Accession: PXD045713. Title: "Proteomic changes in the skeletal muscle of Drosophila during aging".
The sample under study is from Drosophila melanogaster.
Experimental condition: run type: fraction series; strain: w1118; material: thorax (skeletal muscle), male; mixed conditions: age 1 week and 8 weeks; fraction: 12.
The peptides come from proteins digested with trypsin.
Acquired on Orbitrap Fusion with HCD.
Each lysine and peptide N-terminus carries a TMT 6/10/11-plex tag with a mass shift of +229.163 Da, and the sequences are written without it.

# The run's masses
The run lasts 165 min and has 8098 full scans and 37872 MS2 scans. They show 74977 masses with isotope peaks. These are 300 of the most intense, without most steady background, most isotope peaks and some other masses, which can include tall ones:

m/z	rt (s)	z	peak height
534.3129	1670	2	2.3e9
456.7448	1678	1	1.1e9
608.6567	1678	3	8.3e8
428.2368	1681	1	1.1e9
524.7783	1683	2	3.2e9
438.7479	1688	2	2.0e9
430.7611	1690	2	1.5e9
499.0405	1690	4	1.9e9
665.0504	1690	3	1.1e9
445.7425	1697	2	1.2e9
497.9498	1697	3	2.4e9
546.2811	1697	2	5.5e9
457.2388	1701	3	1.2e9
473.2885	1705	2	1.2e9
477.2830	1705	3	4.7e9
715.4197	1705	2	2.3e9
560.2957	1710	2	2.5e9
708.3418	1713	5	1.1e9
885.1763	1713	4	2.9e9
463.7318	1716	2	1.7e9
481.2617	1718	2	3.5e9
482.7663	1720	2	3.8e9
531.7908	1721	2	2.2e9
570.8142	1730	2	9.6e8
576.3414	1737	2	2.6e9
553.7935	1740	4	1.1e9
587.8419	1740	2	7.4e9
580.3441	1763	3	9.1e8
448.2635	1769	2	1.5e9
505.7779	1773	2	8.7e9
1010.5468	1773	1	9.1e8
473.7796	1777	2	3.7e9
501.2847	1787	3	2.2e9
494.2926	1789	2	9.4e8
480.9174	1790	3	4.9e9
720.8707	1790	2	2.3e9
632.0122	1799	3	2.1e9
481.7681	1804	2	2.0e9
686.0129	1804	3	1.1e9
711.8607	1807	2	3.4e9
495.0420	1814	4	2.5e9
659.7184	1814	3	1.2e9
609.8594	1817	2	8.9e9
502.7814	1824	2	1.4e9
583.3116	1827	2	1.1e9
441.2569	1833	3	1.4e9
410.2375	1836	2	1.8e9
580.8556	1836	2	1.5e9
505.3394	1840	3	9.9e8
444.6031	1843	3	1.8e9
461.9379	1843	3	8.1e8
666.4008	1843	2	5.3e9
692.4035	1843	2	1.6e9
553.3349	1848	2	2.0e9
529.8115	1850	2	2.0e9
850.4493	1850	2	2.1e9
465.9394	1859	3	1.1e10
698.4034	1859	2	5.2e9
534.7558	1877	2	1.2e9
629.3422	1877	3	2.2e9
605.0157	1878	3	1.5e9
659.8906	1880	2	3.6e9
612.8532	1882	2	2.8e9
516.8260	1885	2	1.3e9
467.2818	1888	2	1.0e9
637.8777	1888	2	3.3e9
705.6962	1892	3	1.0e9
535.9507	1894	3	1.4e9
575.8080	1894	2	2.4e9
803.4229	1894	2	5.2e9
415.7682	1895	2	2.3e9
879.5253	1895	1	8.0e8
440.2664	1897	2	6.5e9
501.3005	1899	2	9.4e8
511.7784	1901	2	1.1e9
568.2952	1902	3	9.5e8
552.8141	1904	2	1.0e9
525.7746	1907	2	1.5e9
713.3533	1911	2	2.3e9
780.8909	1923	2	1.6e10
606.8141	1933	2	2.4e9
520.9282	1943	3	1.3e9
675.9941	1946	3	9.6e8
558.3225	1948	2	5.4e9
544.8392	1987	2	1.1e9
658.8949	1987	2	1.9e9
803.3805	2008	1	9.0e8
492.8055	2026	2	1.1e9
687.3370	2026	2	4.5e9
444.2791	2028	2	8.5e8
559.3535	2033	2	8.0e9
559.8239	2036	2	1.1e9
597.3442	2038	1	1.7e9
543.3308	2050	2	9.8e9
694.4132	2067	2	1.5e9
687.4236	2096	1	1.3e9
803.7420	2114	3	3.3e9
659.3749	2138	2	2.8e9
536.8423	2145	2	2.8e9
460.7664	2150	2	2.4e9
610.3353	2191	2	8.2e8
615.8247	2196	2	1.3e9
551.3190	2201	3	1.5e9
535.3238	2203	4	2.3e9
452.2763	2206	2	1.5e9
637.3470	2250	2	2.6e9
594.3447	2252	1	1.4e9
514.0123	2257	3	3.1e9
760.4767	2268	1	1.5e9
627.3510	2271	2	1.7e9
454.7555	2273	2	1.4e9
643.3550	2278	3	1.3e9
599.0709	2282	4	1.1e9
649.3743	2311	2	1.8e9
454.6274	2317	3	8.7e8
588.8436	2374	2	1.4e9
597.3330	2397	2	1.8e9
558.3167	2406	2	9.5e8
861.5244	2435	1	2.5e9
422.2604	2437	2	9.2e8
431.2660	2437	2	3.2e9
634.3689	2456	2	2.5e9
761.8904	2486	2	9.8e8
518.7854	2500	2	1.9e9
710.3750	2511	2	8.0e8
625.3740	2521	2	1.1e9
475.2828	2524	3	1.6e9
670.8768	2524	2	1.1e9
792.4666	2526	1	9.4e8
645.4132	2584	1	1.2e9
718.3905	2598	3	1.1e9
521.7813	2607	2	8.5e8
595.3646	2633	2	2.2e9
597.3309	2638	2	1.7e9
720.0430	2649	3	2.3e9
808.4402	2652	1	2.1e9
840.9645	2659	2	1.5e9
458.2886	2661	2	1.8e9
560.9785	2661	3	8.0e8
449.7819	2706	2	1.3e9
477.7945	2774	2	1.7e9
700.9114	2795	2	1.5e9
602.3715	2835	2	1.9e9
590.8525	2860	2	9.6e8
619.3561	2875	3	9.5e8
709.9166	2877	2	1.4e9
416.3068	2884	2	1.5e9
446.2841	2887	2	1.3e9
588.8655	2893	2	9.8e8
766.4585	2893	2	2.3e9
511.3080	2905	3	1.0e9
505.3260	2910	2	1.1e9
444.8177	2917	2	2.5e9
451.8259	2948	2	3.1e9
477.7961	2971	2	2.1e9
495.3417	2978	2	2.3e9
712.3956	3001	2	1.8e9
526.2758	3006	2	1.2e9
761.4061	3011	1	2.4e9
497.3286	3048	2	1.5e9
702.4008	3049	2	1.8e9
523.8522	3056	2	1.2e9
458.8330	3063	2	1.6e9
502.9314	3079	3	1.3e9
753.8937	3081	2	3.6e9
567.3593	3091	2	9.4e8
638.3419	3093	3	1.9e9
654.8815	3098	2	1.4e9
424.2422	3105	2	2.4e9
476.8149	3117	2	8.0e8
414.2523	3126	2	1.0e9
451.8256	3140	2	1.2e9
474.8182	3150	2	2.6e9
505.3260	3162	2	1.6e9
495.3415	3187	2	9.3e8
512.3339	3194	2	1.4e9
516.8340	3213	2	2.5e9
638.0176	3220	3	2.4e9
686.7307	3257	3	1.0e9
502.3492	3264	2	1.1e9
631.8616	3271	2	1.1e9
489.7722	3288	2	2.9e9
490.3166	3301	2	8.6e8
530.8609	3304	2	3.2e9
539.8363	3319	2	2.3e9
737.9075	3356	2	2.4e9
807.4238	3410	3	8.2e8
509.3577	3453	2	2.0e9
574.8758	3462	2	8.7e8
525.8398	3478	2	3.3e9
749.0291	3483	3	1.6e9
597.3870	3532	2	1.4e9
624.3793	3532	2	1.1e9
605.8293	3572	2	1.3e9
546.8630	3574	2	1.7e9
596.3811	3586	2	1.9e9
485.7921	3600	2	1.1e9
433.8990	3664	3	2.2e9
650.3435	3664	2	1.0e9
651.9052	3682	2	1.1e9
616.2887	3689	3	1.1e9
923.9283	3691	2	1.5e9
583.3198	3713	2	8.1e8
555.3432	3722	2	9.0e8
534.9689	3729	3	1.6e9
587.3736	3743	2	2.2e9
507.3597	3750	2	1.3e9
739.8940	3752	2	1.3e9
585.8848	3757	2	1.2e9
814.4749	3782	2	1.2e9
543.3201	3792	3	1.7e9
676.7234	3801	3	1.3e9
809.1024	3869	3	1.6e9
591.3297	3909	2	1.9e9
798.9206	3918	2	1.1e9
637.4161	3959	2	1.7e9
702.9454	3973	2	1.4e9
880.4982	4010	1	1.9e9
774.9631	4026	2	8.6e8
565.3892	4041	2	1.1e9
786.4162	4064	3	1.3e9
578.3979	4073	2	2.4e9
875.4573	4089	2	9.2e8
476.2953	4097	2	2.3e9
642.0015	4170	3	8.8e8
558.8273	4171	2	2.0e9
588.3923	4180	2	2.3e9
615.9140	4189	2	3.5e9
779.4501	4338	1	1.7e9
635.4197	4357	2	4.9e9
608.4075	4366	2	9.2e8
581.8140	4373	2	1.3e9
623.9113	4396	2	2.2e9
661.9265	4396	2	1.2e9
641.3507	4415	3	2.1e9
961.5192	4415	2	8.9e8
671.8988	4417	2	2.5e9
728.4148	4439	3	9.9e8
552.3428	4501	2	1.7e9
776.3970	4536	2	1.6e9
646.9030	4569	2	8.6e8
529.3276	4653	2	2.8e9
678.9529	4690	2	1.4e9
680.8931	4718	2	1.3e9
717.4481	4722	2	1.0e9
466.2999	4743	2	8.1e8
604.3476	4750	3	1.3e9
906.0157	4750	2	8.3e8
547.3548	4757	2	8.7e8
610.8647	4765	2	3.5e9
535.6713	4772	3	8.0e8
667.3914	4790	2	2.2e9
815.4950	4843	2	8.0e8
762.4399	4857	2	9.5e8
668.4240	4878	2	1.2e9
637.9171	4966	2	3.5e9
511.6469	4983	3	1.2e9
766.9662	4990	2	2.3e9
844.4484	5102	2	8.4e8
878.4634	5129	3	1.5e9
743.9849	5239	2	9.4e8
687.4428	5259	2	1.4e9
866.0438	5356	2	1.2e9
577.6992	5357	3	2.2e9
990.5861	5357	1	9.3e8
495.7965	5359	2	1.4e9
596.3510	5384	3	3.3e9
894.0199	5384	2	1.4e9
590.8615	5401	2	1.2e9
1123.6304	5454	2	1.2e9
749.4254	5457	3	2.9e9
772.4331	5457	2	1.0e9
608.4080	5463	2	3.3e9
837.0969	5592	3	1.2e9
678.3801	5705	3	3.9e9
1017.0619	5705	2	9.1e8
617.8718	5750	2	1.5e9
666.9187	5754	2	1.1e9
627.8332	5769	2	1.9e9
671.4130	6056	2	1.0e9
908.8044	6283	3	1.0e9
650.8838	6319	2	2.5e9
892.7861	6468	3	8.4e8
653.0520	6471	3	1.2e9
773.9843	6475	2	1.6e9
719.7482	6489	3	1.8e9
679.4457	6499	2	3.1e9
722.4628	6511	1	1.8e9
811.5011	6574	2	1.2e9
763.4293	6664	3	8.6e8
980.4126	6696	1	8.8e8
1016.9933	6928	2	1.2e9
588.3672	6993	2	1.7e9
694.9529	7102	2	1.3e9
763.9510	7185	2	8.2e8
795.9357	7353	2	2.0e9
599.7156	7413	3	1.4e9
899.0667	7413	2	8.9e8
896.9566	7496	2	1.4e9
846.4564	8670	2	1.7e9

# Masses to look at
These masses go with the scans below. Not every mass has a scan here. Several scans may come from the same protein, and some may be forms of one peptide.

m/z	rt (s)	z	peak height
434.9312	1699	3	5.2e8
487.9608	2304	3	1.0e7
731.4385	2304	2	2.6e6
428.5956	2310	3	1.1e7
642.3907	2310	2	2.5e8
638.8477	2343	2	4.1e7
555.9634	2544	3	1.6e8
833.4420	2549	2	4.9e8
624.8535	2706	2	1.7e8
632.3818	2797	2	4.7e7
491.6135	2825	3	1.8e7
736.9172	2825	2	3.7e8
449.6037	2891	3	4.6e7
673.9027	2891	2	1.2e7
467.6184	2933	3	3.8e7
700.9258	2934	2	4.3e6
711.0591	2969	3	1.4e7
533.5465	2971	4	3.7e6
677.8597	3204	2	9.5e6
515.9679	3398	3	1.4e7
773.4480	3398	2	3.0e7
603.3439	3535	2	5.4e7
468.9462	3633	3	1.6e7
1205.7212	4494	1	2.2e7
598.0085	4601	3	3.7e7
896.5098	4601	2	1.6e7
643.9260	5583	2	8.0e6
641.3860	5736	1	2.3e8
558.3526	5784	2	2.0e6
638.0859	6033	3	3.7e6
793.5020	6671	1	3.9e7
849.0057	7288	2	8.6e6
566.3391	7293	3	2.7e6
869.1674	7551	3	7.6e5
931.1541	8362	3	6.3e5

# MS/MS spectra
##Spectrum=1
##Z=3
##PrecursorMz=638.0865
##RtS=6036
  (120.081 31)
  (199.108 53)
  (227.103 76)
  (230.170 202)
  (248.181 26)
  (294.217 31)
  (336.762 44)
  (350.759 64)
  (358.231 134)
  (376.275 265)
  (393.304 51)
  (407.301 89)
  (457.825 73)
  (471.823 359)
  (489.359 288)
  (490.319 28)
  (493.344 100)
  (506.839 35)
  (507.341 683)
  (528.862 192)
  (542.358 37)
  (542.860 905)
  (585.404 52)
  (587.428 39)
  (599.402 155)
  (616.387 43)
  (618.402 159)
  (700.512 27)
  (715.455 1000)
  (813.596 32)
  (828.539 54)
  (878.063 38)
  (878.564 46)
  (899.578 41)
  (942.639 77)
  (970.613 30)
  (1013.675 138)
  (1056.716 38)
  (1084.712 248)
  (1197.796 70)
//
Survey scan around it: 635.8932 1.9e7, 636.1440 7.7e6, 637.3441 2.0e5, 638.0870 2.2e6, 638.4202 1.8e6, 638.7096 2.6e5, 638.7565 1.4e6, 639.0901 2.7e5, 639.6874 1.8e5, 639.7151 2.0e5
Likeliest peptide: KLLEAAIPELK
Chance of being right: 99%
Source protein: Malate dehydrogenase, mitochondrial (Mdh2, Q9VEB1)
Peak assignments: internal-PE-28 at 199.108; internal-PE at 227.103; tag ion at 230.170; b1^2 at 294.217; b2^2 at 350.759; y4^2 at 358.231; y1 at 376.275; b3^2 at 407.301; b4^2 at 471.823; y2 at 489.359; b5^2 at 507.341; b6^2 at 542.860; b1 at 587.428; b7^2 at 599.402; y3 at 618.402; b2 at 700.512; y4 at 715.455; b3 at 813.596; y5 at 828.539; y6 at 899.578; b4 at 942.639; y7 at 970.613; b5 at 1013.675; a6 at 1056.716; b6 at 1084.712; b7 at 1197.796

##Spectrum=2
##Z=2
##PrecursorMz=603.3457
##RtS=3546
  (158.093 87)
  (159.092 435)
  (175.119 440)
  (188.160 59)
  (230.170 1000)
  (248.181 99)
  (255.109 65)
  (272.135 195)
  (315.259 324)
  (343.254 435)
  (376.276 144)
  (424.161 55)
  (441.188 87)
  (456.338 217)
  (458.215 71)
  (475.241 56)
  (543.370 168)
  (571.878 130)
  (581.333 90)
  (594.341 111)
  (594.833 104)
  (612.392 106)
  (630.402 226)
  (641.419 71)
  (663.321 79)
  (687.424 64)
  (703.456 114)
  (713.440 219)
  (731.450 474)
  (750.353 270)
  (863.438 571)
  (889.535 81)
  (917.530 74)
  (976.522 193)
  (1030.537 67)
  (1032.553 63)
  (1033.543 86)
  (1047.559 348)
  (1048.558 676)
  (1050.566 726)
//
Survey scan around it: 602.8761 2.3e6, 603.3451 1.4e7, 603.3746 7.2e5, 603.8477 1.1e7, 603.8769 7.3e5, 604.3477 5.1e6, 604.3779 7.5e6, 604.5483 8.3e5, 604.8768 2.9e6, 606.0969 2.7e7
Likeliest peptide: ILSSTWNR
Chance of being right: 99%
Source protein: Glucose-6-phosphate 1-dehydrogenase (G6pd, P12646)
Peak assignments: y1-17 at 158.093; Imm-W at 159.092; y1 at 175.119; tag ion at 230.170; y2-17 at 272.135; a1 at 315.259; b1 at 343.254; b2 at 456.338; y3-17 at 458.215; y3 at 475.241; b3 at 543.370; precursor-18^2 at 594.341; precursor-17^2 at 594.833; b4-18 at 612.392; b4 at 630.402; y5 at 663.321; a5 at 703.456; b5-18 at 713.440; b5 at 731.450; y6 at 750.353; y7 at 863.438; a6 at 889.535; b6 at 917.530

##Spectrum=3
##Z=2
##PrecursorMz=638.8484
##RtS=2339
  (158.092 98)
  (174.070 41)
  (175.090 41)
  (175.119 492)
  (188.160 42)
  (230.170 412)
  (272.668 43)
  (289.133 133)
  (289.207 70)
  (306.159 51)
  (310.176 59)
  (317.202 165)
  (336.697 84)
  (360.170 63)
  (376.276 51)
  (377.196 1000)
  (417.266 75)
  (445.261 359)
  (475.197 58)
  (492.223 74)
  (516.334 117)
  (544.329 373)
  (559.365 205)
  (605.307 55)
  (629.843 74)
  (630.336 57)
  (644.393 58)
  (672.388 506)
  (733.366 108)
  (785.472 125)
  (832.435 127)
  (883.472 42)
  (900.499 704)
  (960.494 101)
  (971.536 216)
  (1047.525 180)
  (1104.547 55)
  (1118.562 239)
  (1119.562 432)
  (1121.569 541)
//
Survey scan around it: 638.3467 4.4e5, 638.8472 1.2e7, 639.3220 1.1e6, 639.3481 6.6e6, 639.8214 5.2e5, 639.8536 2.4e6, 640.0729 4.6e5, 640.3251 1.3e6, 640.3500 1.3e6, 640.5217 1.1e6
Likeliest peptide: SQVQIDAMR
Chance of being right: 99%
Source protein: Methionine aminopeptidase (CG5188-RA, H1UUC3)
Peak assignments: y1-17 at 158.092; y1 at 175.119; tag ion at 230.170; y2-17 at 289.133; a1 at 289.207; y2 at 306.159; b1 at 317.202; y3-17 at 360.170; y3 at 377.196; a2 at 417.266; b2 at 445.261; y4-17 at 475.197; y4 at 492.223; a3 at 516.334; b3 at 544.329; y5 at 605.307; precursor-18^2 at 629.843; precursor-17^2 at 630.336; a4 at 644.393; b4 at 672.388; y6 at 733.366; b5 at 785.472; y7 at 832.435; b6-17 at 883.472; b6 at 900.499; y8 at 960.494; b7 at 971.536

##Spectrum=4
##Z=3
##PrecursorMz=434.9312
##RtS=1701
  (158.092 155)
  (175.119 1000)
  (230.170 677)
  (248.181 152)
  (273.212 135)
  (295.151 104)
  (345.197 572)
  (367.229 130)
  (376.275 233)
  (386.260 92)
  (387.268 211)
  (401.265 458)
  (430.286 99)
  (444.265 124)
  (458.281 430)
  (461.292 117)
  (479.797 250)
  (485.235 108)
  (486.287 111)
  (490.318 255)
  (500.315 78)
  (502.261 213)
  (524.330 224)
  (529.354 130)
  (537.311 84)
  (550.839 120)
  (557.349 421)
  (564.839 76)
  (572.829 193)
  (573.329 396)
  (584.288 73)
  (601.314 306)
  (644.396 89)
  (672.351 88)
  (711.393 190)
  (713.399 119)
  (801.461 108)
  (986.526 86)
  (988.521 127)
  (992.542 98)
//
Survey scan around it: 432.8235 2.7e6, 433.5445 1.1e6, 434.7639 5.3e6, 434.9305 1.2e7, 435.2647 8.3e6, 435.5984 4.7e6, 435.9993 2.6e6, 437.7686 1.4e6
Likeliest peptide: DVKPTER
Chance of being right: 98%
Source protein: Hsc70Cb, isoform G (Hsp110, M9MSL3)
Peak assignments: y1-17 at 158.092; y1 at 175.119; tag ion at 230.170; b1 at 345.197; b3^2 at 401.265; b2 at 444.265; y6^2 at 479.797; y4-17 at 485.235; b5^2 at 500.315; y4 at 502.261; b6^2 at 564.839

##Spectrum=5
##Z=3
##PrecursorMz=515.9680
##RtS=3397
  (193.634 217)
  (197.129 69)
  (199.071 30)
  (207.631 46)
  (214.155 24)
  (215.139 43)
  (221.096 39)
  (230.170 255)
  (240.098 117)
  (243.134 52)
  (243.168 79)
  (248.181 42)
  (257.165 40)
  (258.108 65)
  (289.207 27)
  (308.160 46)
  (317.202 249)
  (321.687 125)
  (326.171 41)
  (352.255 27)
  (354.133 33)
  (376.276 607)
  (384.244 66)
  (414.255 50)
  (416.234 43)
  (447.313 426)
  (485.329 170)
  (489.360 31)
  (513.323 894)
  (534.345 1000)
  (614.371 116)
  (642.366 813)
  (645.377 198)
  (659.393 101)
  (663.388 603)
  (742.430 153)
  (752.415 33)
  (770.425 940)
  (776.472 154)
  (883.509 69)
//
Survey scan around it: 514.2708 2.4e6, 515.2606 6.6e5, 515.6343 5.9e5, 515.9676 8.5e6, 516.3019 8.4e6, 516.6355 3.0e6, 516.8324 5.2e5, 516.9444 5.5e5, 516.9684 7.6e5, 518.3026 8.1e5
Likeliest peptide: SPVEQLESAK
Chance of being right: 99%
Source protein: Kank, isoform D (Kank, A8DYE0)
Peak assignments: internal-PV at 197.129; internal-LE-28 at 215.139; tag ion at 230.170; internal-EQ-18 at 240.098; internal-LE at 243.134; internal-EQ at 258.108; a1 at 289.207; internal-PVE-18 at 308.160; b1 at 317.202; internal-PVE at 326.171; y1 at 376.276; b2 at 414.255; y2 at 447.313; a3 at 485.329; b3 at 513.323; y3 at 534.345; a4 at 614.371; b4 at 642.366; y4-18 at 645.377; y4 at 663.388; a5 at 742.430; b5-18 at 752.415; b5 at 770.425; y5 at 776.472; b6 at 883.509

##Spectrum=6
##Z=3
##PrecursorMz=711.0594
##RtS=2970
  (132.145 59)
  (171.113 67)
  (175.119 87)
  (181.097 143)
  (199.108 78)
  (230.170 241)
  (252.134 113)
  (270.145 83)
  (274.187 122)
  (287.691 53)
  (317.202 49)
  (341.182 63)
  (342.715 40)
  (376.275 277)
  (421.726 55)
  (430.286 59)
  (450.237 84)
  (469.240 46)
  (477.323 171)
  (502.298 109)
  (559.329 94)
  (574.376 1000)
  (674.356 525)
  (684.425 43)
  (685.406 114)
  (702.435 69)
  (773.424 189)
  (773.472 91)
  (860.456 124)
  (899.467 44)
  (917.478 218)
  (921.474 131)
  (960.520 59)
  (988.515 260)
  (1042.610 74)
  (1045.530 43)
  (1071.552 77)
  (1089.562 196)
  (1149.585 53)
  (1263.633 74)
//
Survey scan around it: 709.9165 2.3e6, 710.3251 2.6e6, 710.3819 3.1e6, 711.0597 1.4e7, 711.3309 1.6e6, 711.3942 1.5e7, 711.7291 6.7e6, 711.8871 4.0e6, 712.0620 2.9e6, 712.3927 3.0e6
Likeliest peptide: SIEDVSGATPTAAQPTK
Chance of being right: 99%
Source protein: Dynactin subunit 1 (DCTN1-p150, P13496)
Peak assignments: internal-TP-28 at 171.113; internal-TP-18 at 181.097; internal-TP at 199.108; tag ion at 230.170; internal-ATP-18 at 252.134; internal-ATP at 270.145; y3^2 at 287.691; b1 at 317.202; internal-PTAA at 341.182; y4-18^2 at 342.715; y1 at 376.275; b2 at 430.286; internal-PTAAQ at 469.240; y2 at 477.323; b3 at 559.329; y3 at 574.376; b4 at 674.356; y4-18 at 684.425; y4-17 at 685.406; y4 at 702.435; b5 at 773.424; y5 at 773.472; b6 at 860.456; b7-18 at 899.467; b7 at 917.478; a8 at 960.520; b8 at 988.515; y8 at 1042.610; b9-18 at 1071.552; b9 at 1089.562

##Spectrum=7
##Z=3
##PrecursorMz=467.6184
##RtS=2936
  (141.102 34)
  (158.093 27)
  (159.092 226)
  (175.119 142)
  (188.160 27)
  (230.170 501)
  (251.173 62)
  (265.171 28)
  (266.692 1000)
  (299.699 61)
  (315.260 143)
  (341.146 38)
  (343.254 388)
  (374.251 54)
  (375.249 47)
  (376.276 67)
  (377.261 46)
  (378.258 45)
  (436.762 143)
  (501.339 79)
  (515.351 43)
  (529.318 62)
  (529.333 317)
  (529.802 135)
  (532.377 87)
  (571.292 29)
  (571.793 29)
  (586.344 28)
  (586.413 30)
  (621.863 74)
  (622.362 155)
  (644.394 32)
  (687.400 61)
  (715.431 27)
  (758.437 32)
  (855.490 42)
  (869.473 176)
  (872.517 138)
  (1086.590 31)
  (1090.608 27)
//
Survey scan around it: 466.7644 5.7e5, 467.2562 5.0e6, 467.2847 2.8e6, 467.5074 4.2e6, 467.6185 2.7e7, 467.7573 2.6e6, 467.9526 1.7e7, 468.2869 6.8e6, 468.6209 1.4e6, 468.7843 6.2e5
Likeliest peptide: LWPAGDKR
Chance of being right: 99%
Source protein: Bifunctional phosphoribosylaminoimidazole carboxylase/phosphoribosylaminoimidazole succinocarboxamide synthetase (Paics, Q9I7S8)
Peak assignments: y1-17 at 158.093; Imm-W at 159.092; y1 at 175.119; tag ion at 230.170; y2^2 at 266.692; a1 at 315.260; internal-PAGD at 341.146; b1 at 343.254; y6^2 at 436.762; a2 at 501.339; y2-17 at 515.351; b2 at 529.333; y7^2 at 529.802; y2 at 532.377; y4-17 at 687.400; y5-17 at 758.437; y6-17 at 855.490; b6 at 869.473; y6 at 872.517

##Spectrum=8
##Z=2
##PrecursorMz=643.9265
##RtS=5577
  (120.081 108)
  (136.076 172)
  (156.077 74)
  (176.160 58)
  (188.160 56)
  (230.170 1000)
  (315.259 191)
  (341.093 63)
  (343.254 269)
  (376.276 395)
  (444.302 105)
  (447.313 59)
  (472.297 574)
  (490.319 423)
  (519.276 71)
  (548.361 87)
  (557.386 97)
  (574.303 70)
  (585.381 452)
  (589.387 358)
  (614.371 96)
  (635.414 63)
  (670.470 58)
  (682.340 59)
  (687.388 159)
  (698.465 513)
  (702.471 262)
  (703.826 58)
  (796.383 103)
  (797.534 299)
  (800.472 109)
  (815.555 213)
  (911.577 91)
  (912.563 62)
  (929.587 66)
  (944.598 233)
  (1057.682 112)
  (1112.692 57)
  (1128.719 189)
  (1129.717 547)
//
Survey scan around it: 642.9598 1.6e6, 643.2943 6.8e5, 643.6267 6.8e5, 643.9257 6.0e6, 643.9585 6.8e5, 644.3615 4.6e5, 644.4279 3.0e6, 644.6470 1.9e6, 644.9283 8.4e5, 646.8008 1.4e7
Likeliest peptide: LELLVNK
Chance of being right: 99%
Source protein: Vesicle-associated membrane protein 7 (Vamp7, Q7JYX5)
Peak assignments: tag ion at 230.170; a1 at 315.259; b1 at 343.254; y1 at 376.276; a2 at 444.302; b2 at 472.297; y2 at 490.319; a3 at 557.386; b3 at 585.381; y3 at 589.387; precursor-17^2 at 635.414; a4 at 670.470; b4 at 698.465; y4 at 702.471; b5 at 797.534; y5 at 815.555; b6 at 911.577; y6 at 944.598

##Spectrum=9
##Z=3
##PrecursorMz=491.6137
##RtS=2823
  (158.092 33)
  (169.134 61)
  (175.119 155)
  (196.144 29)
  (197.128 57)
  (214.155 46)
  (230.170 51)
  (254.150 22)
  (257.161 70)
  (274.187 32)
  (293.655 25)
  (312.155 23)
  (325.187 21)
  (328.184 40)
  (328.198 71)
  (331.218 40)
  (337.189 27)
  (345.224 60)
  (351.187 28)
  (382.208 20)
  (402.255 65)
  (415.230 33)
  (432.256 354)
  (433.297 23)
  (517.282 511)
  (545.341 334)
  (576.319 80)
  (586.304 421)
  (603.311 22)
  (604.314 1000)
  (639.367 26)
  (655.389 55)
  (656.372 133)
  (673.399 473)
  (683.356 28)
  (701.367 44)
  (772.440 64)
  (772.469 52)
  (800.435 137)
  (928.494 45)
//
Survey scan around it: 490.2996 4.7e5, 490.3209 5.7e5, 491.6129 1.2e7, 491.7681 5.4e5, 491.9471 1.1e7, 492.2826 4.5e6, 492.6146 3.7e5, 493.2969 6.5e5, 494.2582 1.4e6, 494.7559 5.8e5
Likeliest peptide: TADSPVQISAVR
Chance of being right: 99%
Source protein: Hsc70Cb, isoform G (Hsp110, M9MSL3)
Peak assignments: y1-17 at 158.092; internal-PV-28 at 169.134; y1 at 175.119; internal-PV at 197.128; tag ion at 230.170; y2-17 at 257.161; y2 at 274.187; internal-PVQ at 325.187; y3-17 at 328.198; b1 at 331.218; y3 at 345.224; b2 at 402.255; y4-17 at 415.230; y4 at 432.256; b3 at 517.282; y5 at 545.341; a4 at 576.319; b4-18 at 586.304; b4 at 604.314; y6-18 at 655.389; y6-17 at 656.372; y6 at 673.399; b5-18 at 683.356; b5 at 701.367; a6 at 772.440; y7 at 772.469; b6 at 800.435; b7 at 928.494

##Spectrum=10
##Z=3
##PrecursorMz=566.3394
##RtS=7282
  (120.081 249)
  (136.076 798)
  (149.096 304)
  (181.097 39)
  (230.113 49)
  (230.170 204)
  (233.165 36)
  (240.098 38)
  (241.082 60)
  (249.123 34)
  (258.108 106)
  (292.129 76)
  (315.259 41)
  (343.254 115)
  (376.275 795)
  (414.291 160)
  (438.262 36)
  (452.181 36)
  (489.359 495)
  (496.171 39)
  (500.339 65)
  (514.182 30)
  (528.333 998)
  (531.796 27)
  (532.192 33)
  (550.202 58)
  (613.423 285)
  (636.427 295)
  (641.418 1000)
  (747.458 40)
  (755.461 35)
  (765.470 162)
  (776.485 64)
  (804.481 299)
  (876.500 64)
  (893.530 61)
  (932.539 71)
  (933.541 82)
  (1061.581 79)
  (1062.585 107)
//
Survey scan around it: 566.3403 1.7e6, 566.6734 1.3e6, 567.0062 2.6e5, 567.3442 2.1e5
Likeliest peptide: LANLYQEFIK
Chance of being right: 99%
Source protein: Enolase (Eno, P15007)
Peak assignments: Imm-F at 120.081; Imm-Y at 136.076; internal-QE-28 at 230.113; tag ion at 230.170; internal-QE-18 at 240.098; internal-QE at 258.108; internal-YQ at 292.129; a1 at 315.259; b1 at 343.254; y1 at 376.275; b2 at 414.291; y5-18^2 at 438.262; y2 at 489.359; a3 at 500.339; b3 at 528.333; a4 at 613.423; y3 at 636.427; b4 at 641.418; y4-18 at 747.458; y4 at 765.470; a5 at 776.485; b5 at 804.481; y5-17 at 876.500; y5 at 893.530; b6 at 932.539; b6 iso1 at 933.541; b7 at 1061.581

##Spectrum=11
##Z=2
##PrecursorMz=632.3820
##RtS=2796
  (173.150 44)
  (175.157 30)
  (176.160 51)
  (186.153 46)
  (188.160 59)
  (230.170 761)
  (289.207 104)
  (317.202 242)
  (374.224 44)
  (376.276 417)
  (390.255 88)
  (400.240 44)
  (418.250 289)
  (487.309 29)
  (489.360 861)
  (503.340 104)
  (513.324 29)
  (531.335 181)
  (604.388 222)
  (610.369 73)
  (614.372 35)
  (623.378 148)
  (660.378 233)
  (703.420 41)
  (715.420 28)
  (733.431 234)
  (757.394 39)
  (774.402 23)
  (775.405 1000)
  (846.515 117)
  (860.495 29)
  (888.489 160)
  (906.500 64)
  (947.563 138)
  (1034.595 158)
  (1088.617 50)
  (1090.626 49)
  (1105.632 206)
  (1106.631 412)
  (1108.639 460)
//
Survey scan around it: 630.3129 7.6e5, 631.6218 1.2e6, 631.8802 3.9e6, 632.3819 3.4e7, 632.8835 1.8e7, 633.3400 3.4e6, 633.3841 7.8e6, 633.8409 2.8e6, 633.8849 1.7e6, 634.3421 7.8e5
Likeliest peptide: STIEDIK
Chance of being right: 50%
Other contenders: STLEDIK - 50%
Source protein: Uncharacterized protein (CG12982, B7Z095)
Peak assignments (best match): tag ion at 230.170; a1 at 289.207; b1 at 317.202; y1 at 376.276; a2 at 390.255; b2-18 at 400.240; b2 at 418.250; y2 at 489.360; a3 at 503.340; b3-18 at 513.324; b3 at 531.335; y3 at 604.388; precursor-18^2 at 623.378; b4 at 660.378; y4-18 at 715.420; y4 at 733.431; b5-18 at 757.394; b5 at 775.405; y5 at 846.515; a6 at 860.495; b6 at 888.489; y6 at 947.563

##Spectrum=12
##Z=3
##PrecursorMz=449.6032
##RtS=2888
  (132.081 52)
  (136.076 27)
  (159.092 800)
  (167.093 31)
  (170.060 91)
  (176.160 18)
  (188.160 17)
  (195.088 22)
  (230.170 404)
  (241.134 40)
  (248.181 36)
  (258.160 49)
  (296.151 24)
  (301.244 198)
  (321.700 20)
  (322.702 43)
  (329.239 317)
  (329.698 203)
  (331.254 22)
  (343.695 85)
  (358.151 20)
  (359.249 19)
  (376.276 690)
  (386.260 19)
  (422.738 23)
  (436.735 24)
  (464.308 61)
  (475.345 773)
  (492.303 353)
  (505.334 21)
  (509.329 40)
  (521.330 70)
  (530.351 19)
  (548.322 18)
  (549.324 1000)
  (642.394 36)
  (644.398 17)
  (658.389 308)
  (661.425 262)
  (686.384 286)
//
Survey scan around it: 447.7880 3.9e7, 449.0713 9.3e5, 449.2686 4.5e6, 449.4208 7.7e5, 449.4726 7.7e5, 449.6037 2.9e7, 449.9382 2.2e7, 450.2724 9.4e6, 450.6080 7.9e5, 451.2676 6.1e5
Likeliest peptide: VYGHWVK
Chance of being right: 99%
Source protein: phosphorylase kinase (PhKgamma, Q9VYV7)
Peak assignments: Imm-Y at 136.076; Imm-W at 159.092; internal-GH-28 at 167.093; internal-GH at 195.088; tag ion at 230.170; a1 at 301.244; y3-17^2 at 322.702; b1 at 329.239; b4^2 at 343.695; internal-YGH at 358.151; y1-17 at 359.249; y1 at 376.276; b5^2 at 436.735; a2 at 464.308; y2 at 475.345; b2 at 492.303; a3 at 521.330; b3 at 549.324; y3-17 at 644.398; a4 at 658.389; y3 at 661.425; b4 at 686.384

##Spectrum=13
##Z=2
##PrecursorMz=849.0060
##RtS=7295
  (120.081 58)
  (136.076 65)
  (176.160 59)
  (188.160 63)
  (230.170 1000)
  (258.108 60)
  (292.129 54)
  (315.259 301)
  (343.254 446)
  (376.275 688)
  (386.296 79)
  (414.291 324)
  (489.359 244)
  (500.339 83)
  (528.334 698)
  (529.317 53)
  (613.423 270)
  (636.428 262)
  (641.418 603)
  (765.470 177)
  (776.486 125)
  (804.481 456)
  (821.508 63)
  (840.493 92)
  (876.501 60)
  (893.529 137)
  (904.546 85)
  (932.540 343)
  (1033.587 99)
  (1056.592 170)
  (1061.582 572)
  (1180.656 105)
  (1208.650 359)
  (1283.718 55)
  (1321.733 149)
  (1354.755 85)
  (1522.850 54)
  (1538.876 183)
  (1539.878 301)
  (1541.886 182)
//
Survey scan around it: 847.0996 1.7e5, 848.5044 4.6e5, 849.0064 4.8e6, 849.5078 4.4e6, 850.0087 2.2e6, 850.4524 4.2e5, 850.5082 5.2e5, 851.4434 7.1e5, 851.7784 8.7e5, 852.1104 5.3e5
Same neutral mass as scan 10, at another charge and at about the same time. Recurring here: that scan's b5, b6, b7, y1, y2, y3, y4 and y5.
Likeliest peptide: LANLYQEFIK
Chance of being right: 99%
Source protein: Enolase (Eno, P15007)
Peak assignments: Imm-F at 120.081; Imm-Y at 136.076; tag ion at 230.170; internal-QE at 258.108; internal-YQ at 292.129; a1 at 315.259; b1 at 343.254; y1 at 376.275; a2 at 386.296; b2 at 414.291; y2 at 489.359; a3 at 500.339; b3 at 528.334; a4 at 613.423; y3 at 636.428; b4 at 641.418; y4 at 765.470; a5 at 776.486; b5 at 804.481; precursor-17^2 at 840.493; y5-17 at 876.501; y5 at 893.529; a6 at 904.546; b6 at 932.540; a7 at 1033.587; y6 at 1056.592; b7 at 1061.582; a8 at 1180.656; b8 at 1208.650; y8 at 1283.718; b9 at 1321.733; y9 at 1354.755

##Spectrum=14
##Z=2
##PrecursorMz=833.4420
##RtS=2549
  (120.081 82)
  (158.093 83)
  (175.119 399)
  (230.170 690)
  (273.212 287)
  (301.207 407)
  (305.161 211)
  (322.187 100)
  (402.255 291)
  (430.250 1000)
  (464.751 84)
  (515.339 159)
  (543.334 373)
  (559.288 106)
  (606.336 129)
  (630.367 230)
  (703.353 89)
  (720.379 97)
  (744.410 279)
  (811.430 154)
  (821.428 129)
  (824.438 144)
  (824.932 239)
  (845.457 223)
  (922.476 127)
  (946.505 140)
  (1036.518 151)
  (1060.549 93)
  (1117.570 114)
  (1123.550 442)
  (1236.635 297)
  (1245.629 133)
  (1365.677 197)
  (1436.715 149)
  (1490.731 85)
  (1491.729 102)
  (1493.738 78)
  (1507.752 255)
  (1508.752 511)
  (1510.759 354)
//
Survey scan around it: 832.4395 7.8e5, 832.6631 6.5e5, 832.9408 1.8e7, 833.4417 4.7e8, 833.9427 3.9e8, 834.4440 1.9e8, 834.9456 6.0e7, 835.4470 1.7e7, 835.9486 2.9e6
Likeliest peptide: AEISNTTNGQVFR
Chance of being right: 99%
Source protein: Bifunctional phosphoribosylaminoimidazole carboxylase/phosphoribosylaminoimidazole succinocarboxamide synthetase (Paics, Q9I7S8)
Peak assignments: Imm-F at 120.081; y1-17 at 158.093; y1 at 175.119; tag ion at 230.170; a1 at 273.212; b1 at 301.207; y2-17 at 305.161; y2 at 322.187; a2 at 402.255; b2 at 430.250; a3 at 515.339; b3 at 543.334; y5 at 606.336; b4 at 630.367; y6-17 at 703.353; y6 at 720.379; b5 at 744.410; y7 at 821.428; precursor-18^2 at 824.438; precursor-17^2 at 824.932; b6 at 845.457; y8 at 922.476; b7 at 946.505; y9 at 1036.518; b8 at 1060.549; b9 at 1117.570; y10 at 1123.550; y11 at 1236.635; b10 at 1245.629; y12 at 1365.677

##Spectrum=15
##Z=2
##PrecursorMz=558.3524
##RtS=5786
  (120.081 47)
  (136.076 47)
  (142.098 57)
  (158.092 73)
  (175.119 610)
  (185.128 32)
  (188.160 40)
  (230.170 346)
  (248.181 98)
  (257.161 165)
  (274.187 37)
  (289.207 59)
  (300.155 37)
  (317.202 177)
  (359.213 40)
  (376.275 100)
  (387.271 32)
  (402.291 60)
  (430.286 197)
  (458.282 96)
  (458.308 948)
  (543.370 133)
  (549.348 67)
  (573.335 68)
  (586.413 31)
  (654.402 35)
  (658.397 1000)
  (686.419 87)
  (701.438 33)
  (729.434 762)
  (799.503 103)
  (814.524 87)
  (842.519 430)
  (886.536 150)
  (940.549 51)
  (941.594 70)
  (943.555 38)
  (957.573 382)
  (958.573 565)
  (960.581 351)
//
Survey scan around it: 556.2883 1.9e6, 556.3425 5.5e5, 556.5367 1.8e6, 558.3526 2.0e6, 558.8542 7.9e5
Likeliest peptide: SLLDALVR
Chance of being right: 99%
Source protein: HEAT repeat-containing protein 6 (EG:34F3.4, O77435)
Peak assignments: y1-17 at 158.092; y1 at 175.119; internal-AL at 185.128; tag ion at 230.170; y2-17 at 257.161; y2 at 274.187; a1 at 289.207; internal-LDA at 300.155; b1 at 317.202; y3 at 387.271; a2 at 402.291; b2 at 430.286; y4 at 458.308; b3 at 543.370; precursor-18^2 at 549.348; y5 at 573.335; b4 at 658.397; y6 at 686.419; a5 at 701.438; b5 at 729.434; y7 at 799.503; a6 at 814.524; b6 at 842.519; b7 at 941.594

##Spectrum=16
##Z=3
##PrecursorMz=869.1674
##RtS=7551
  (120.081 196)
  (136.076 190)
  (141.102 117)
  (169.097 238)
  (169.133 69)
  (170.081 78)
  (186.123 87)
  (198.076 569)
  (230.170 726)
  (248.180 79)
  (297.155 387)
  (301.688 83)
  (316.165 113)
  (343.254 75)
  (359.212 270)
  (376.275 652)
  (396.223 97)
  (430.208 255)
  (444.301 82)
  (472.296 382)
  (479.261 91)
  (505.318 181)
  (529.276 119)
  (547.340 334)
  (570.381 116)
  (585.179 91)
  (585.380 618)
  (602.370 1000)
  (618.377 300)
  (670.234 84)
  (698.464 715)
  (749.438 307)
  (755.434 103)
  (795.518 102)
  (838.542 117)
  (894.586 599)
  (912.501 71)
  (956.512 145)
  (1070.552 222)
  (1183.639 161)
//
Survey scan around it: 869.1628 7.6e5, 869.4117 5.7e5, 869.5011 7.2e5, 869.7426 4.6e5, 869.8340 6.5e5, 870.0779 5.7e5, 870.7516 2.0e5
Likeliest peptide: EIILPVPAFNVINGGSHAGNK
Chance of being right: 99%
Source protein: Enolase (Eno, P15007)
Peak assignments: Imm-F at 120.081; internal-PA-28 at 141.102; internal-PA at 169.097; tag ion at 230.170; internal-PAF at 316.165; b1 at 359.212; y1 at 376.275; internal-PAFN at 430.208; a2 at 444.301; b2 at 472.296; internal-PAFNV at 529.276; y3 at 547.340; b3 at 585.380; y4 at 618.377; b4 at 698.464; y5 at 755.434; b5 at 795.518; b6 at 894.586; y8 at 956.512; y9 at 1070.552; y10 at 1183.639

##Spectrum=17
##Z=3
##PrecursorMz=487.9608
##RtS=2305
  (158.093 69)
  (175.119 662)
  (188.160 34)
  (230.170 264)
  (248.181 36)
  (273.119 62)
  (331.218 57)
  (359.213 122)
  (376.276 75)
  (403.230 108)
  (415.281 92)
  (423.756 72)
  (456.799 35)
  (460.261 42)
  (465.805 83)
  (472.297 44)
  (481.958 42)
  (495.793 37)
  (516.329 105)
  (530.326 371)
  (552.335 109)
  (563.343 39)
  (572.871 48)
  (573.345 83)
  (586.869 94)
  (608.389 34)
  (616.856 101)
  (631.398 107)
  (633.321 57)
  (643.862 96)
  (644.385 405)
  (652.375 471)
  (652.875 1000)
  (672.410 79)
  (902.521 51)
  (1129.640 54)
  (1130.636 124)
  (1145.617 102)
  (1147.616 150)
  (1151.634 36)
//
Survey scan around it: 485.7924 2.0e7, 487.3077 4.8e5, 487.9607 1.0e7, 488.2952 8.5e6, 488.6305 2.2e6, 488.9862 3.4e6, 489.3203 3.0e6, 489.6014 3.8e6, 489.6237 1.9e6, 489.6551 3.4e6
Likeliest peptide: ELKTELDR
Chance of being right: 99%
Source protein: ATP synthase-coupling factor 6, mitochondrial (ATPsynCF6, Q24407)
Peak assignments: y1-17 at 158.093; y1 at 175.119; tag ion at 230.170; y2-17 at 273.119; a1 at 331.218; b1 at 359.213; y3 at 403.230; b3^2 at 415.281; b4-18^2 at 456.799; b4^2 at 465.805; b2 at 472.297; precursor-18^3 at 481.958; y6^2 at 495.793; b5^2 at 530.326; y7^2 at 552.335; b6^2 at 586.869; y5 at 633.321; b7^2 at 644.385

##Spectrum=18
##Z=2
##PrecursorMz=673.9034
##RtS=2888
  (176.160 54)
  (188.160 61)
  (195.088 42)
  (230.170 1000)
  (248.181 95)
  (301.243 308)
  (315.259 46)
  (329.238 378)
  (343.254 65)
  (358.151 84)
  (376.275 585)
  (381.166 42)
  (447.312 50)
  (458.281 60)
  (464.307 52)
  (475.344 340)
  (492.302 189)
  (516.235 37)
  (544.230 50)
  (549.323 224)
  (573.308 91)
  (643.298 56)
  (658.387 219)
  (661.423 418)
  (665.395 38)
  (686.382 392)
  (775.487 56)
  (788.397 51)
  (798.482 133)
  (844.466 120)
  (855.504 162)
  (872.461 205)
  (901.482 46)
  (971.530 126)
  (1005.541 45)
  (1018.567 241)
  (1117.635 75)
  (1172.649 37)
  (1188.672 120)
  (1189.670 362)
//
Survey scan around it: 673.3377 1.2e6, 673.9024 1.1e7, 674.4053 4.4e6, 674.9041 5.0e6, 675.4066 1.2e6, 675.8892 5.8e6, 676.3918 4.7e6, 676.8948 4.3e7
The same neutral mass as scan 12, in a different charge state and at about the same time. Recurring here: scan 12's b1, b2, b3, b4, y1, y2 and y3.
Likeliest peptide: VYGHWVK
Chance of being right: 99%
Source protein: phosphorylase kinase (PhKgamma, Q9VYV7)
Peak assignments: internal-GH at 195.088; tag ion at 230.170; a1 at 301.243; b1 at 329.238; internal-YGH at 358.151; y1 at 376.275; internal-GHW at 381.166; a2 at 464.307; y2 at 475.344; b2 at 492.302; internal-YGHW at 544.230; b3 at 549.323; a4 at 658.387; y3 at 661.423; precursor-17^2 at 665.395; b4 at 686.382; y4 at 798.482; a5 at 844.466; y5 at 855.504; b5 at 872.461; b6 at 971.530; y6 at 1018.567

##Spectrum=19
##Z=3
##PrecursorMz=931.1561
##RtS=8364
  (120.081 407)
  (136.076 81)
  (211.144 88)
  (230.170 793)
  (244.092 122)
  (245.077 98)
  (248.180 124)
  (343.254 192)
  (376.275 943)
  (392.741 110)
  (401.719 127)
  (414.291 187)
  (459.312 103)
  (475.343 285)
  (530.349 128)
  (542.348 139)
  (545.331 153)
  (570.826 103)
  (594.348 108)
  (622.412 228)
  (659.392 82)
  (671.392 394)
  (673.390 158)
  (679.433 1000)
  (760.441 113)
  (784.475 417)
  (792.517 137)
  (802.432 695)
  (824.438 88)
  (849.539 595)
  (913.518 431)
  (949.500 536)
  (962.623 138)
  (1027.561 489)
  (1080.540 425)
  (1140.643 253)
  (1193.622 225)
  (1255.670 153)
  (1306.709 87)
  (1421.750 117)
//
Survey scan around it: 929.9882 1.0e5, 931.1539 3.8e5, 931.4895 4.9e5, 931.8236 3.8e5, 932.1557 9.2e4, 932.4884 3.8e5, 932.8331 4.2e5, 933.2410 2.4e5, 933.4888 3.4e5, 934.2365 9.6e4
Likeliest peptide: LAMQEFMILPTGATSFTEAM(ox)K
Chance of being right: 99%
Source protein: Enolase (Eno, P15007)
Peak assignments: Imm-F at 120.081; tag ion at 230.170; b1 at 343.254; y1 at 376.275; b2 at 414.291; y2-64 at 459.312; y3-64 at 530.349; b3 at 545.331; y3 at 594.348; y4-64 at 659.392; b4 at 673.390; y5-64 at 760.441; b5 at 802.432; y5 at 824.438; b6 at 949.500; b7 at 1080.540; b8 at 1193.622; b9 at 1306.709; y12-64 at 1421.750

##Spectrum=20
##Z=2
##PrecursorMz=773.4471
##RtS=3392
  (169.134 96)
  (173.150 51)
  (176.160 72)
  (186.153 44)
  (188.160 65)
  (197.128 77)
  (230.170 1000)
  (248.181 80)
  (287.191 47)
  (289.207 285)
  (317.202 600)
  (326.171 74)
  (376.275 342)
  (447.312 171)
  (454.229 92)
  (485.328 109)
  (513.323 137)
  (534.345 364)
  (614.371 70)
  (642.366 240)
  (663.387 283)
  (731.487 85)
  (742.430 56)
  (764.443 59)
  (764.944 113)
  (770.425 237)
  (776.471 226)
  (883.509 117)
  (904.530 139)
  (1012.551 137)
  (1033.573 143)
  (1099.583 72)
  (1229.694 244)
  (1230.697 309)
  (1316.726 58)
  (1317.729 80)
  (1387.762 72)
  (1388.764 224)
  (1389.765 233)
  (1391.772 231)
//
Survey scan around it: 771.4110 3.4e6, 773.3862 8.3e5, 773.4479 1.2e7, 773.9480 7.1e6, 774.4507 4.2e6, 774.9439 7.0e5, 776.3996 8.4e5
Same neutral mass as scan 5, in a different charge state and at about the same time. Recurring here: that scan's b4, b5, b6, y1, y2, y3, y4 and y5.
Likeliest peptide: SPVEQLESAK
Chance of being right: 99%
Source protein: Kank, isoform D (Kank, A8DYE0)
Peak assignments: internal-PV-28 at 169.134; internal-PV at 197.128; tag ion at 230.170; a1 at 289.207; b1 at 317.202; internal-PVE at 326.171; y1 at 376.275; y2 at 447.312; internal-PVEQ at 454.229; a3 at 485.328; b3 at 513.323; y3 at 534.345; a4 at 614.371; b4 at 642.366; y4 at 663.387; a5 at 742.430; precursor-18^2 at 764.443; b5 at 770.425; y5 at 776.471; b6 at 883.509; y6 at 904.530; b7 at 1012.551; y7 at 1033.573; b8 at 1099.583; y9 at 1229.694; y9 iso1 at 1230.697

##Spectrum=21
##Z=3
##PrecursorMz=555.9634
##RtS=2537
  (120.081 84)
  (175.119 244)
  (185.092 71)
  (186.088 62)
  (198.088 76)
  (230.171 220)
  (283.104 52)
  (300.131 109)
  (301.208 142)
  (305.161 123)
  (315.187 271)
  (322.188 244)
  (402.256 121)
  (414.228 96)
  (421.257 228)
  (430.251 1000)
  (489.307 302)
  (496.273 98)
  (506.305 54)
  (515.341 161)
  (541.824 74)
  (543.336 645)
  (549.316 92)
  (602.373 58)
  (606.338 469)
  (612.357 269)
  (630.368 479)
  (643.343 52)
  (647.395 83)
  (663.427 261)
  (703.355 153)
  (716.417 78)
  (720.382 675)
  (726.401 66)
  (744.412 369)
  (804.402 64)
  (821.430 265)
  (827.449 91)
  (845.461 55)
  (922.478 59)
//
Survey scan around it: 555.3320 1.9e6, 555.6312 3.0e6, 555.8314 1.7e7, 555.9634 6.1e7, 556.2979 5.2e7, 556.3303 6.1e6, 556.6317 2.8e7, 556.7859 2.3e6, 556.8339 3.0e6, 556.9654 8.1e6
The same neutral mass as scan 14, at another charge and at about the same time. Shared peaks include scan 14's b5, b6, y1, y2, y5, y6, y7 and y8.
Likeliest peptide: AEISNTTNGQVFR
Chance of being right: 99%
Source protein: Bifunctional phosphoribosylaminoimidazole carboxylase/phosphoribosylaminoimidazole succinocarboxamide synthetase (Paics, Q9I7S8)
Peak assignments: Imm-F at 120.081; y1 at 175.119; internal-GQ at 186.088; tag ion at 230.171; internal-NGQ at 300.131; b1 at 301.208; y2-17 at 305.161; y2 at 322.188; a2 at 402.256; y3 at 421.257; b2 at 430.251; a3 at 515.341; b3 at 543.336; y4 at 549.316; a4 at 602.373; y5 at 606.338; b4-18 at 612.357; b4 at 630.368; y6-17 at 703.355; a5 at 716.417; y6 at 720.382; b5-18 at 726.401; b5 at 744.412; y7-17 at 804.402; y7 at 821.430; b6-18 at 827.449; b6 at 845.461; y8 at 922.478

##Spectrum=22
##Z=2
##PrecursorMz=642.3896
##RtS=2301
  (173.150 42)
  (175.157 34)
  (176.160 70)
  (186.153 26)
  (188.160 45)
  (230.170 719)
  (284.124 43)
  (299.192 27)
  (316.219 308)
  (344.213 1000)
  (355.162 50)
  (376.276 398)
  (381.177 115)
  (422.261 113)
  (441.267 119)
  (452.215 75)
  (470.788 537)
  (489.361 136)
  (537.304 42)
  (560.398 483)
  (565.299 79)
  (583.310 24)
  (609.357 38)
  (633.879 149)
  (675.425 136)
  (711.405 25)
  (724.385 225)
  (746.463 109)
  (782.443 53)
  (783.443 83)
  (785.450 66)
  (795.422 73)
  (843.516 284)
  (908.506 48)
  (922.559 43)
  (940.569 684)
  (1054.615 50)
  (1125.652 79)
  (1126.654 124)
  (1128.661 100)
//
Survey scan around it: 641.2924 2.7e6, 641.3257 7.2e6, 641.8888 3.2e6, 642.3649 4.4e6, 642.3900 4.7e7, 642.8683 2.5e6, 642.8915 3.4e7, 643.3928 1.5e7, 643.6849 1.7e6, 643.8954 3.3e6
Likeliest peptide: NPPADAIK
Chance of being right: 99%
Source protein: LD27185p (GstO2, Q7K206)
Peak assignments: tag ion at 230.170; internal-PAD at 284.124; a1 at 316.219; b1 at 344.213; internal-PADA at 355.162; y1 at 376.276; internal-PPAD at 381.177; y6^2 at 422.261; b2 at 441.267; internal-PPADA at 452.215; y7^2 at 470.788; y2 at 489.361; y3 at 560.398; internal-PPADAI at 565.299; b4 at 609.357; precursor-17^2 at 633.879; y4 at 675.425; b5 at 724.385; y5 at 746.463; b6 at 795.422; y6 at 843.516; b7 at 908.506; y7-18 at 922.559; y7 at 940.569

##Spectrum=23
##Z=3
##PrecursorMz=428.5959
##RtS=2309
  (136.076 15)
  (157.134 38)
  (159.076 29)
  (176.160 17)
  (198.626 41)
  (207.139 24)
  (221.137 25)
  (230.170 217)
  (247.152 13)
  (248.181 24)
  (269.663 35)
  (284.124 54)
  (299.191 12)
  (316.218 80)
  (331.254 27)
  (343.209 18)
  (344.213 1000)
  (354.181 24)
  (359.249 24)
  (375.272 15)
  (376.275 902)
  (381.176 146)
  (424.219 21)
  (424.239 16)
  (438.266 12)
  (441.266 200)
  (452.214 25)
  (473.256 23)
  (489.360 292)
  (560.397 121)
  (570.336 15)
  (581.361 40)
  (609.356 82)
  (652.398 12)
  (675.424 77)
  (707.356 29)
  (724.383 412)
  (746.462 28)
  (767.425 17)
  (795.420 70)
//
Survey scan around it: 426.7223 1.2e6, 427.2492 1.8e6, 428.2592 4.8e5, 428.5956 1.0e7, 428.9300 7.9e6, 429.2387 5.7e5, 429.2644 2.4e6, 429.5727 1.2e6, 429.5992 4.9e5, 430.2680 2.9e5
Same neutral mass as scan 22, at another charge and at about the same time. Recurring here: that scan's b4, b5, b6, y1, y2, y3, y4 and y5.
Likeliest peptide: NPPADAIK
Chance of being right: 99%
Source protein: LD27185p (GstO2, Q7K206)
Peak assignments: tag ion at 230.170; internal-PAD at 284.124; a1 at 316.218; b1 at 344.213; y1-17 at 359.249; y1 at 376.275; internal-PPAD at 381.176; b2-17 at 424.239; b2 at 441.266; internal-PPADA at 452.214; y2 at 489.360; y3 at 560.397; a4 at 581.361; b4 at 609.356; y4 at 675.424; b5-17 at 707.356; b5 at 724.383; y5 at 746.462; a6 at 767.425; b6 at 795.420

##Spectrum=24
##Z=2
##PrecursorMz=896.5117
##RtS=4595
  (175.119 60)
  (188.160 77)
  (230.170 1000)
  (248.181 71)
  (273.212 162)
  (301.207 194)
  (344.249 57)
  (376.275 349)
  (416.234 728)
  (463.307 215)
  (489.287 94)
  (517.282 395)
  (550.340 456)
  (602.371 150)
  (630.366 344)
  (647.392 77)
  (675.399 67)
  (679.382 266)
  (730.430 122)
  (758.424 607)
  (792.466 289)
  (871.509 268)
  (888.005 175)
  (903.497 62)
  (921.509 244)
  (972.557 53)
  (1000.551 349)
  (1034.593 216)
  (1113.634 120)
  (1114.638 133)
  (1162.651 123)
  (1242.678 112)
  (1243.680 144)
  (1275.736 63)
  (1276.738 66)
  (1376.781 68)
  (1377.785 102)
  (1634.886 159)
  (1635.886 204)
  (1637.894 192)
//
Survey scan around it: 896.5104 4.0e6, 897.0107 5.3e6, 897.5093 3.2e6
Likeliest peptide: ADTLQLELESSK
Chance of being right: 99%
Source protein: Dynactin subunit 1 (DCTN1-p150, P13496)
Peak assignments: tag ion at 230.170; a1 at 273.212; b1 at 301.207; y1 at 376.275; b2 at 416.234; y2 at 463.307; a3 at 489.287; b3 at 517.282; y3 at 550.340; a4 at 602.371; b4 at 630.366; y4 at 679.382; a5 at 730.430; b5 at 758.424; y5 at 792.466; b6 at 871.509; y6-18 at 903.497; y6 at 921.509; a7 at 972.557; b7 at 1000.551; y7 at 1034.593; b8 at 1113.634; b8 iso1 at 1114.638; y8 at 1162.651; b9 at 1242.678; b9 iso1 at 1243.680; y9 at 1275.736; y9 iso1 at 1276.738; y10 at 1376.781; y10 iso1 at 1377.785

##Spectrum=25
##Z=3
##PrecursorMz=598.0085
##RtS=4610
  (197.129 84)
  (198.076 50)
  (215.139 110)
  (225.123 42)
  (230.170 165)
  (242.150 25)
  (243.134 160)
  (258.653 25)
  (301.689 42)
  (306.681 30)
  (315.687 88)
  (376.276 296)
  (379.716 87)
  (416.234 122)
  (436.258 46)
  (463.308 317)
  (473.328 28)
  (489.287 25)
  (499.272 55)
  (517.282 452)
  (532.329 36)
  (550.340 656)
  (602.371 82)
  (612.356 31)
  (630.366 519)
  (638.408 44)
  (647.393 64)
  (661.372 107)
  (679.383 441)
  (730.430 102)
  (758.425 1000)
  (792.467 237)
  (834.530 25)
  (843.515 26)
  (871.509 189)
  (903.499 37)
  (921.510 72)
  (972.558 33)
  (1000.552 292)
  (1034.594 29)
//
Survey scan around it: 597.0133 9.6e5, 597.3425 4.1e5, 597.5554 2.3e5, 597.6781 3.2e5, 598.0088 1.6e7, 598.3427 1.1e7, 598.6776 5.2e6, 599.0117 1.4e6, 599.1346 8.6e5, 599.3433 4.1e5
Same neutral mass as scan 24, at another charge and at about the same time. The peaks in common include scan 24's b7, y1, y2, y3, y4, y5, y6 and y7.
Likeliest peptide: ADTLQLELESSK
Chance of being right: 99%
Source protein: Dynactin subunit 1 (DCTN1-p150, P13496)
Peak assignments: internal-TL-18 at 197.129; internal-TL at 215.139; internal-LE-18 at 225.123; tag ion at 230.170; internal-LQ at 242.150; internal-LE at 243.134; y1 at 376.276; b2 at 416.234; y2 at 463.308; a3 at 489.287; b3-18 at 499.272; b3 at 517.282; y3-18 at 532.329; y3 at 550.340; a4 at 602.371; b4-18 at 612.356; b4 at 630.366; y4-18 at 661.372; y4 at 679.383; a5 at 730.430; b5 at 758.425; y5 at 792.467; a6 at 843.515; b6 at 871.509; y6-18 at 903.499; y6 at 921.510; a7 at 972.558; b7 at 1000.552; y7 at 1034.594

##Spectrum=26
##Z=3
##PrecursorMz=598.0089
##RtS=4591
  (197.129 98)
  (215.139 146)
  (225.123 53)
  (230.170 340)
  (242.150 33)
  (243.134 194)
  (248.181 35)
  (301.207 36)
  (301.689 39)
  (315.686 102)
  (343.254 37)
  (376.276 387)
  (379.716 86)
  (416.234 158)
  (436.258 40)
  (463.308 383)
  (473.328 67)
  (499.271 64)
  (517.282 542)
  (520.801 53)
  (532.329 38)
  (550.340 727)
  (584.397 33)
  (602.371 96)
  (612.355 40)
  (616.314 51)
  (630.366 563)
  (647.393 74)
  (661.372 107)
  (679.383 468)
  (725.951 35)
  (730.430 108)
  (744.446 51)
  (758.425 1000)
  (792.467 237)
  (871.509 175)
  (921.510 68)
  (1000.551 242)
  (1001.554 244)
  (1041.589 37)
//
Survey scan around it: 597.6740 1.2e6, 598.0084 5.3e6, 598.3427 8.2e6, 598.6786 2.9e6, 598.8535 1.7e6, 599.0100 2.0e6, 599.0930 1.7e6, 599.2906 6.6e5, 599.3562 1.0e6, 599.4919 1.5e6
Same precursor as scan 25 and at about the same time. Shared peaks include scan 25's b6, b7, y1, y2, y3, y4, y5 and y6.
Likeliest peptide: ADTLQLELESSK
Chance of being right: 99%
Source protein: Dynactin subunit 1 (DCTN1-p150, P13496)
Peak assignments: internal-TL-18 at 197.129; internal-TL at 215.139; internal-LE-18 at 225.123; tag ion at 230.170; internal-LQ at 242.150; internal-LE at 243.134; b1 at 301.207; y1 at 376.276; b2 at 416.234; y2 at 463.308; b3-18 at 499.271; b3 at 517.282; y3-18 at 532.329; y3 at 550.340; a4 at 602.371; b4-18 at 612.355; b4 at 630.366; y4-18 at 661.372; y4 at 679.383; a5 at 730.430; b5 at 758.425; y5 at 792.467; b6 at 871.509; y6 at 921.510; b7 at 1000.551; b7 iso1 at 1001.554

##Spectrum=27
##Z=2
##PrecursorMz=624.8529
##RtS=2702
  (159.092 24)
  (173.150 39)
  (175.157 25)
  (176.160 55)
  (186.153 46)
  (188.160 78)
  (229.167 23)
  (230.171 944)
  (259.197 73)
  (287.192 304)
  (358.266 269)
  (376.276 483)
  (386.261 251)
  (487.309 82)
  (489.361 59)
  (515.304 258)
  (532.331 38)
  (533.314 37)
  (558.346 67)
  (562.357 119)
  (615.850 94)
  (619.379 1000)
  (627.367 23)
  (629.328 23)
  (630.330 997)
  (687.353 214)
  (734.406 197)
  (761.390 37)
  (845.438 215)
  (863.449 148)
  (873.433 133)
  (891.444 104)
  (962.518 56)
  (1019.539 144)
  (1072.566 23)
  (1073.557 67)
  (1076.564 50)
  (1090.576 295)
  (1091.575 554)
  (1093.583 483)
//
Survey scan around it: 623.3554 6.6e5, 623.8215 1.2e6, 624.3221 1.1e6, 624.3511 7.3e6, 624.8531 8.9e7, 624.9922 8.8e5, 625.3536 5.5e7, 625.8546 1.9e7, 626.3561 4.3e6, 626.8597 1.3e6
Likeliest peptide: GVEDGWK
Chance of being right: 99%
Source protein: Methylthioribose-1-phosphate isomerase (CG11334, Q9V9X4)
Peak assignments: Imm-W at 159.092; tag ion at 230.171; a1 at 259.197; b1 at 287.192; a2 at 358.266; y1 at 376.276; b2 at 386.261; a3 at 487.309; b3 at 515.304; y2 at 562.357; precursor-18^2 at 615.850; y3 at 619.379; b4 at 630.330; b5 at 687.353; y4 at 734.406; y5-18 at 845.438; y5 at 863.449; b6 at 873.433; y6 at 962.518

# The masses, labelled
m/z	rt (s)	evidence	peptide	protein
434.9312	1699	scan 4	DVKPTER	Hsp110
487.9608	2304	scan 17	ELKTELDR	ATPsynCF6
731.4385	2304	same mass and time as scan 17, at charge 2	ELKTELDR	ATPsynCF6
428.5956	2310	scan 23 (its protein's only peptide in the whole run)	NPPADAIK	GstO2 (rests on one peptide)
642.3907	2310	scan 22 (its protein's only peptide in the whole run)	NPPADAIK	GstO2 (rests on one peptide)
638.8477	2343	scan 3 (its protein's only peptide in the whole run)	SQVQIDAMR	Methionine aminopeptidase (H1UUC3) (rests on one peptide)
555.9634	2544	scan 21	AEISNTTNGQVFR	Paics
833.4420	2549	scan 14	AEISNTTNGQVFR	Paics
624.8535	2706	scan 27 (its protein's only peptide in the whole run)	GVEDGWK	CG11334 (rests on one peptide)
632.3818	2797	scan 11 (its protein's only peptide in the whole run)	STIEDIK (I or L uncertain)	Uncharacterized protein (B7Z095) (rests on one peptide)
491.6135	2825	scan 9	TADSPVQISAVR	Hsp110
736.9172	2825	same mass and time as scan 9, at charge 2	TADSPVQISAVR	Hsp110
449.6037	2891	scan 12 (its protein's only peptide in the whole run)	VYGHWVK	PhKgamma (rests on one peptide)
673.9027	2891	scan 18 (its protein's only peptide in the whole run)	VYGHWVK	PhKgamma (rests on one peptide)
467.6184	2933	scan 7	LWPAGDKR	Paics
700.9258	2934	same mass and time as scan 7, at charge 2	LWPAGDKR	Paics
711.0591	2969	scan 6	SIEDVSGATPTAAQPTK	DCTN1-p150
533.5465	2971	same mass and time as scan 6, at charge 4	SIEDVSGATPTAAQPTK	DCTN1-p150
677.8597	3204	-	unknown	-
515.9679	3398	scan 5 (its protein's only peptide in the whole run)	SPVEQLESAK	Kank (rests on one peptide)
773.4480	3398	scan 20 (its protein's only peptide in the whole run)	SPVEQLESAK	Kank (rests on one peptide)
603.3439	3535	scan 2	ILSSTWNR	G6pd
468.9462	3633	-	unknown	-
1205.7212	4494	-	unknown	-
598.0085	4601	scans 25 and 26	ADTLQLELESSK	DCTN1-p150
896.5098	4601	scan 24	ADTLQLELESSK	DCTN1-p150
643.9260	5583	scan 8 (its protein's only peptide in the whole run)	LELLVNK	Vamp7 (rests on one peptide)
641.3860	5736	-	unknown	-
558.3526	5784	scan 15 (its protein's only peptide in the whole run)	SLLDALVR	EG:34F3.4 (rests on one peptide)
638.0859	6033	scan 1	KLLEAAIPELK	Mdh2
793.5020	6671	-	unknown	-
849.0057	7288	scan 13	LANLYQEFIK	Eno
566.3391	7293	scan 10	LANLYQEFIK	Eno
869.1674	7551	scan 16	EIILPVPAFNVINGGSHAGNK	Eno
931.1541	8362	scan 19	LAMQEFMILPTGATSFTEAM(ox)K	Eno

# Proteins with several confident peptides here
- Scans 4 and 9: 2 peptides of Hsc70Cb, isoform G (Hsp110, M9MSL3). These scans cover residues 461-467 and 755-766 of its 836 residues.
- Scans 6, 24, 25 and 26: 2 peptides of Dynactin subunit 1 (DCTN1-p150, P13496). These scans cover residues 85-101 and 330-341 of its 1265 residues.
- Scans 7, 14 and 21: 2 peptides of Bifunctional phosphoribosylaminoimidazole carboxylase/phosphoribosylaminoimidazole succinocarboxamide synthetase (Paics, Q9I7S8). These scans cover residues 59-71 and 220-227 of its 429 residues.
- Scans 10, 13, 16 and 19: 3 peptides of Enolase (Eno, P15007). These scans cover residues 209-250 and 344-353 of its 500 residues.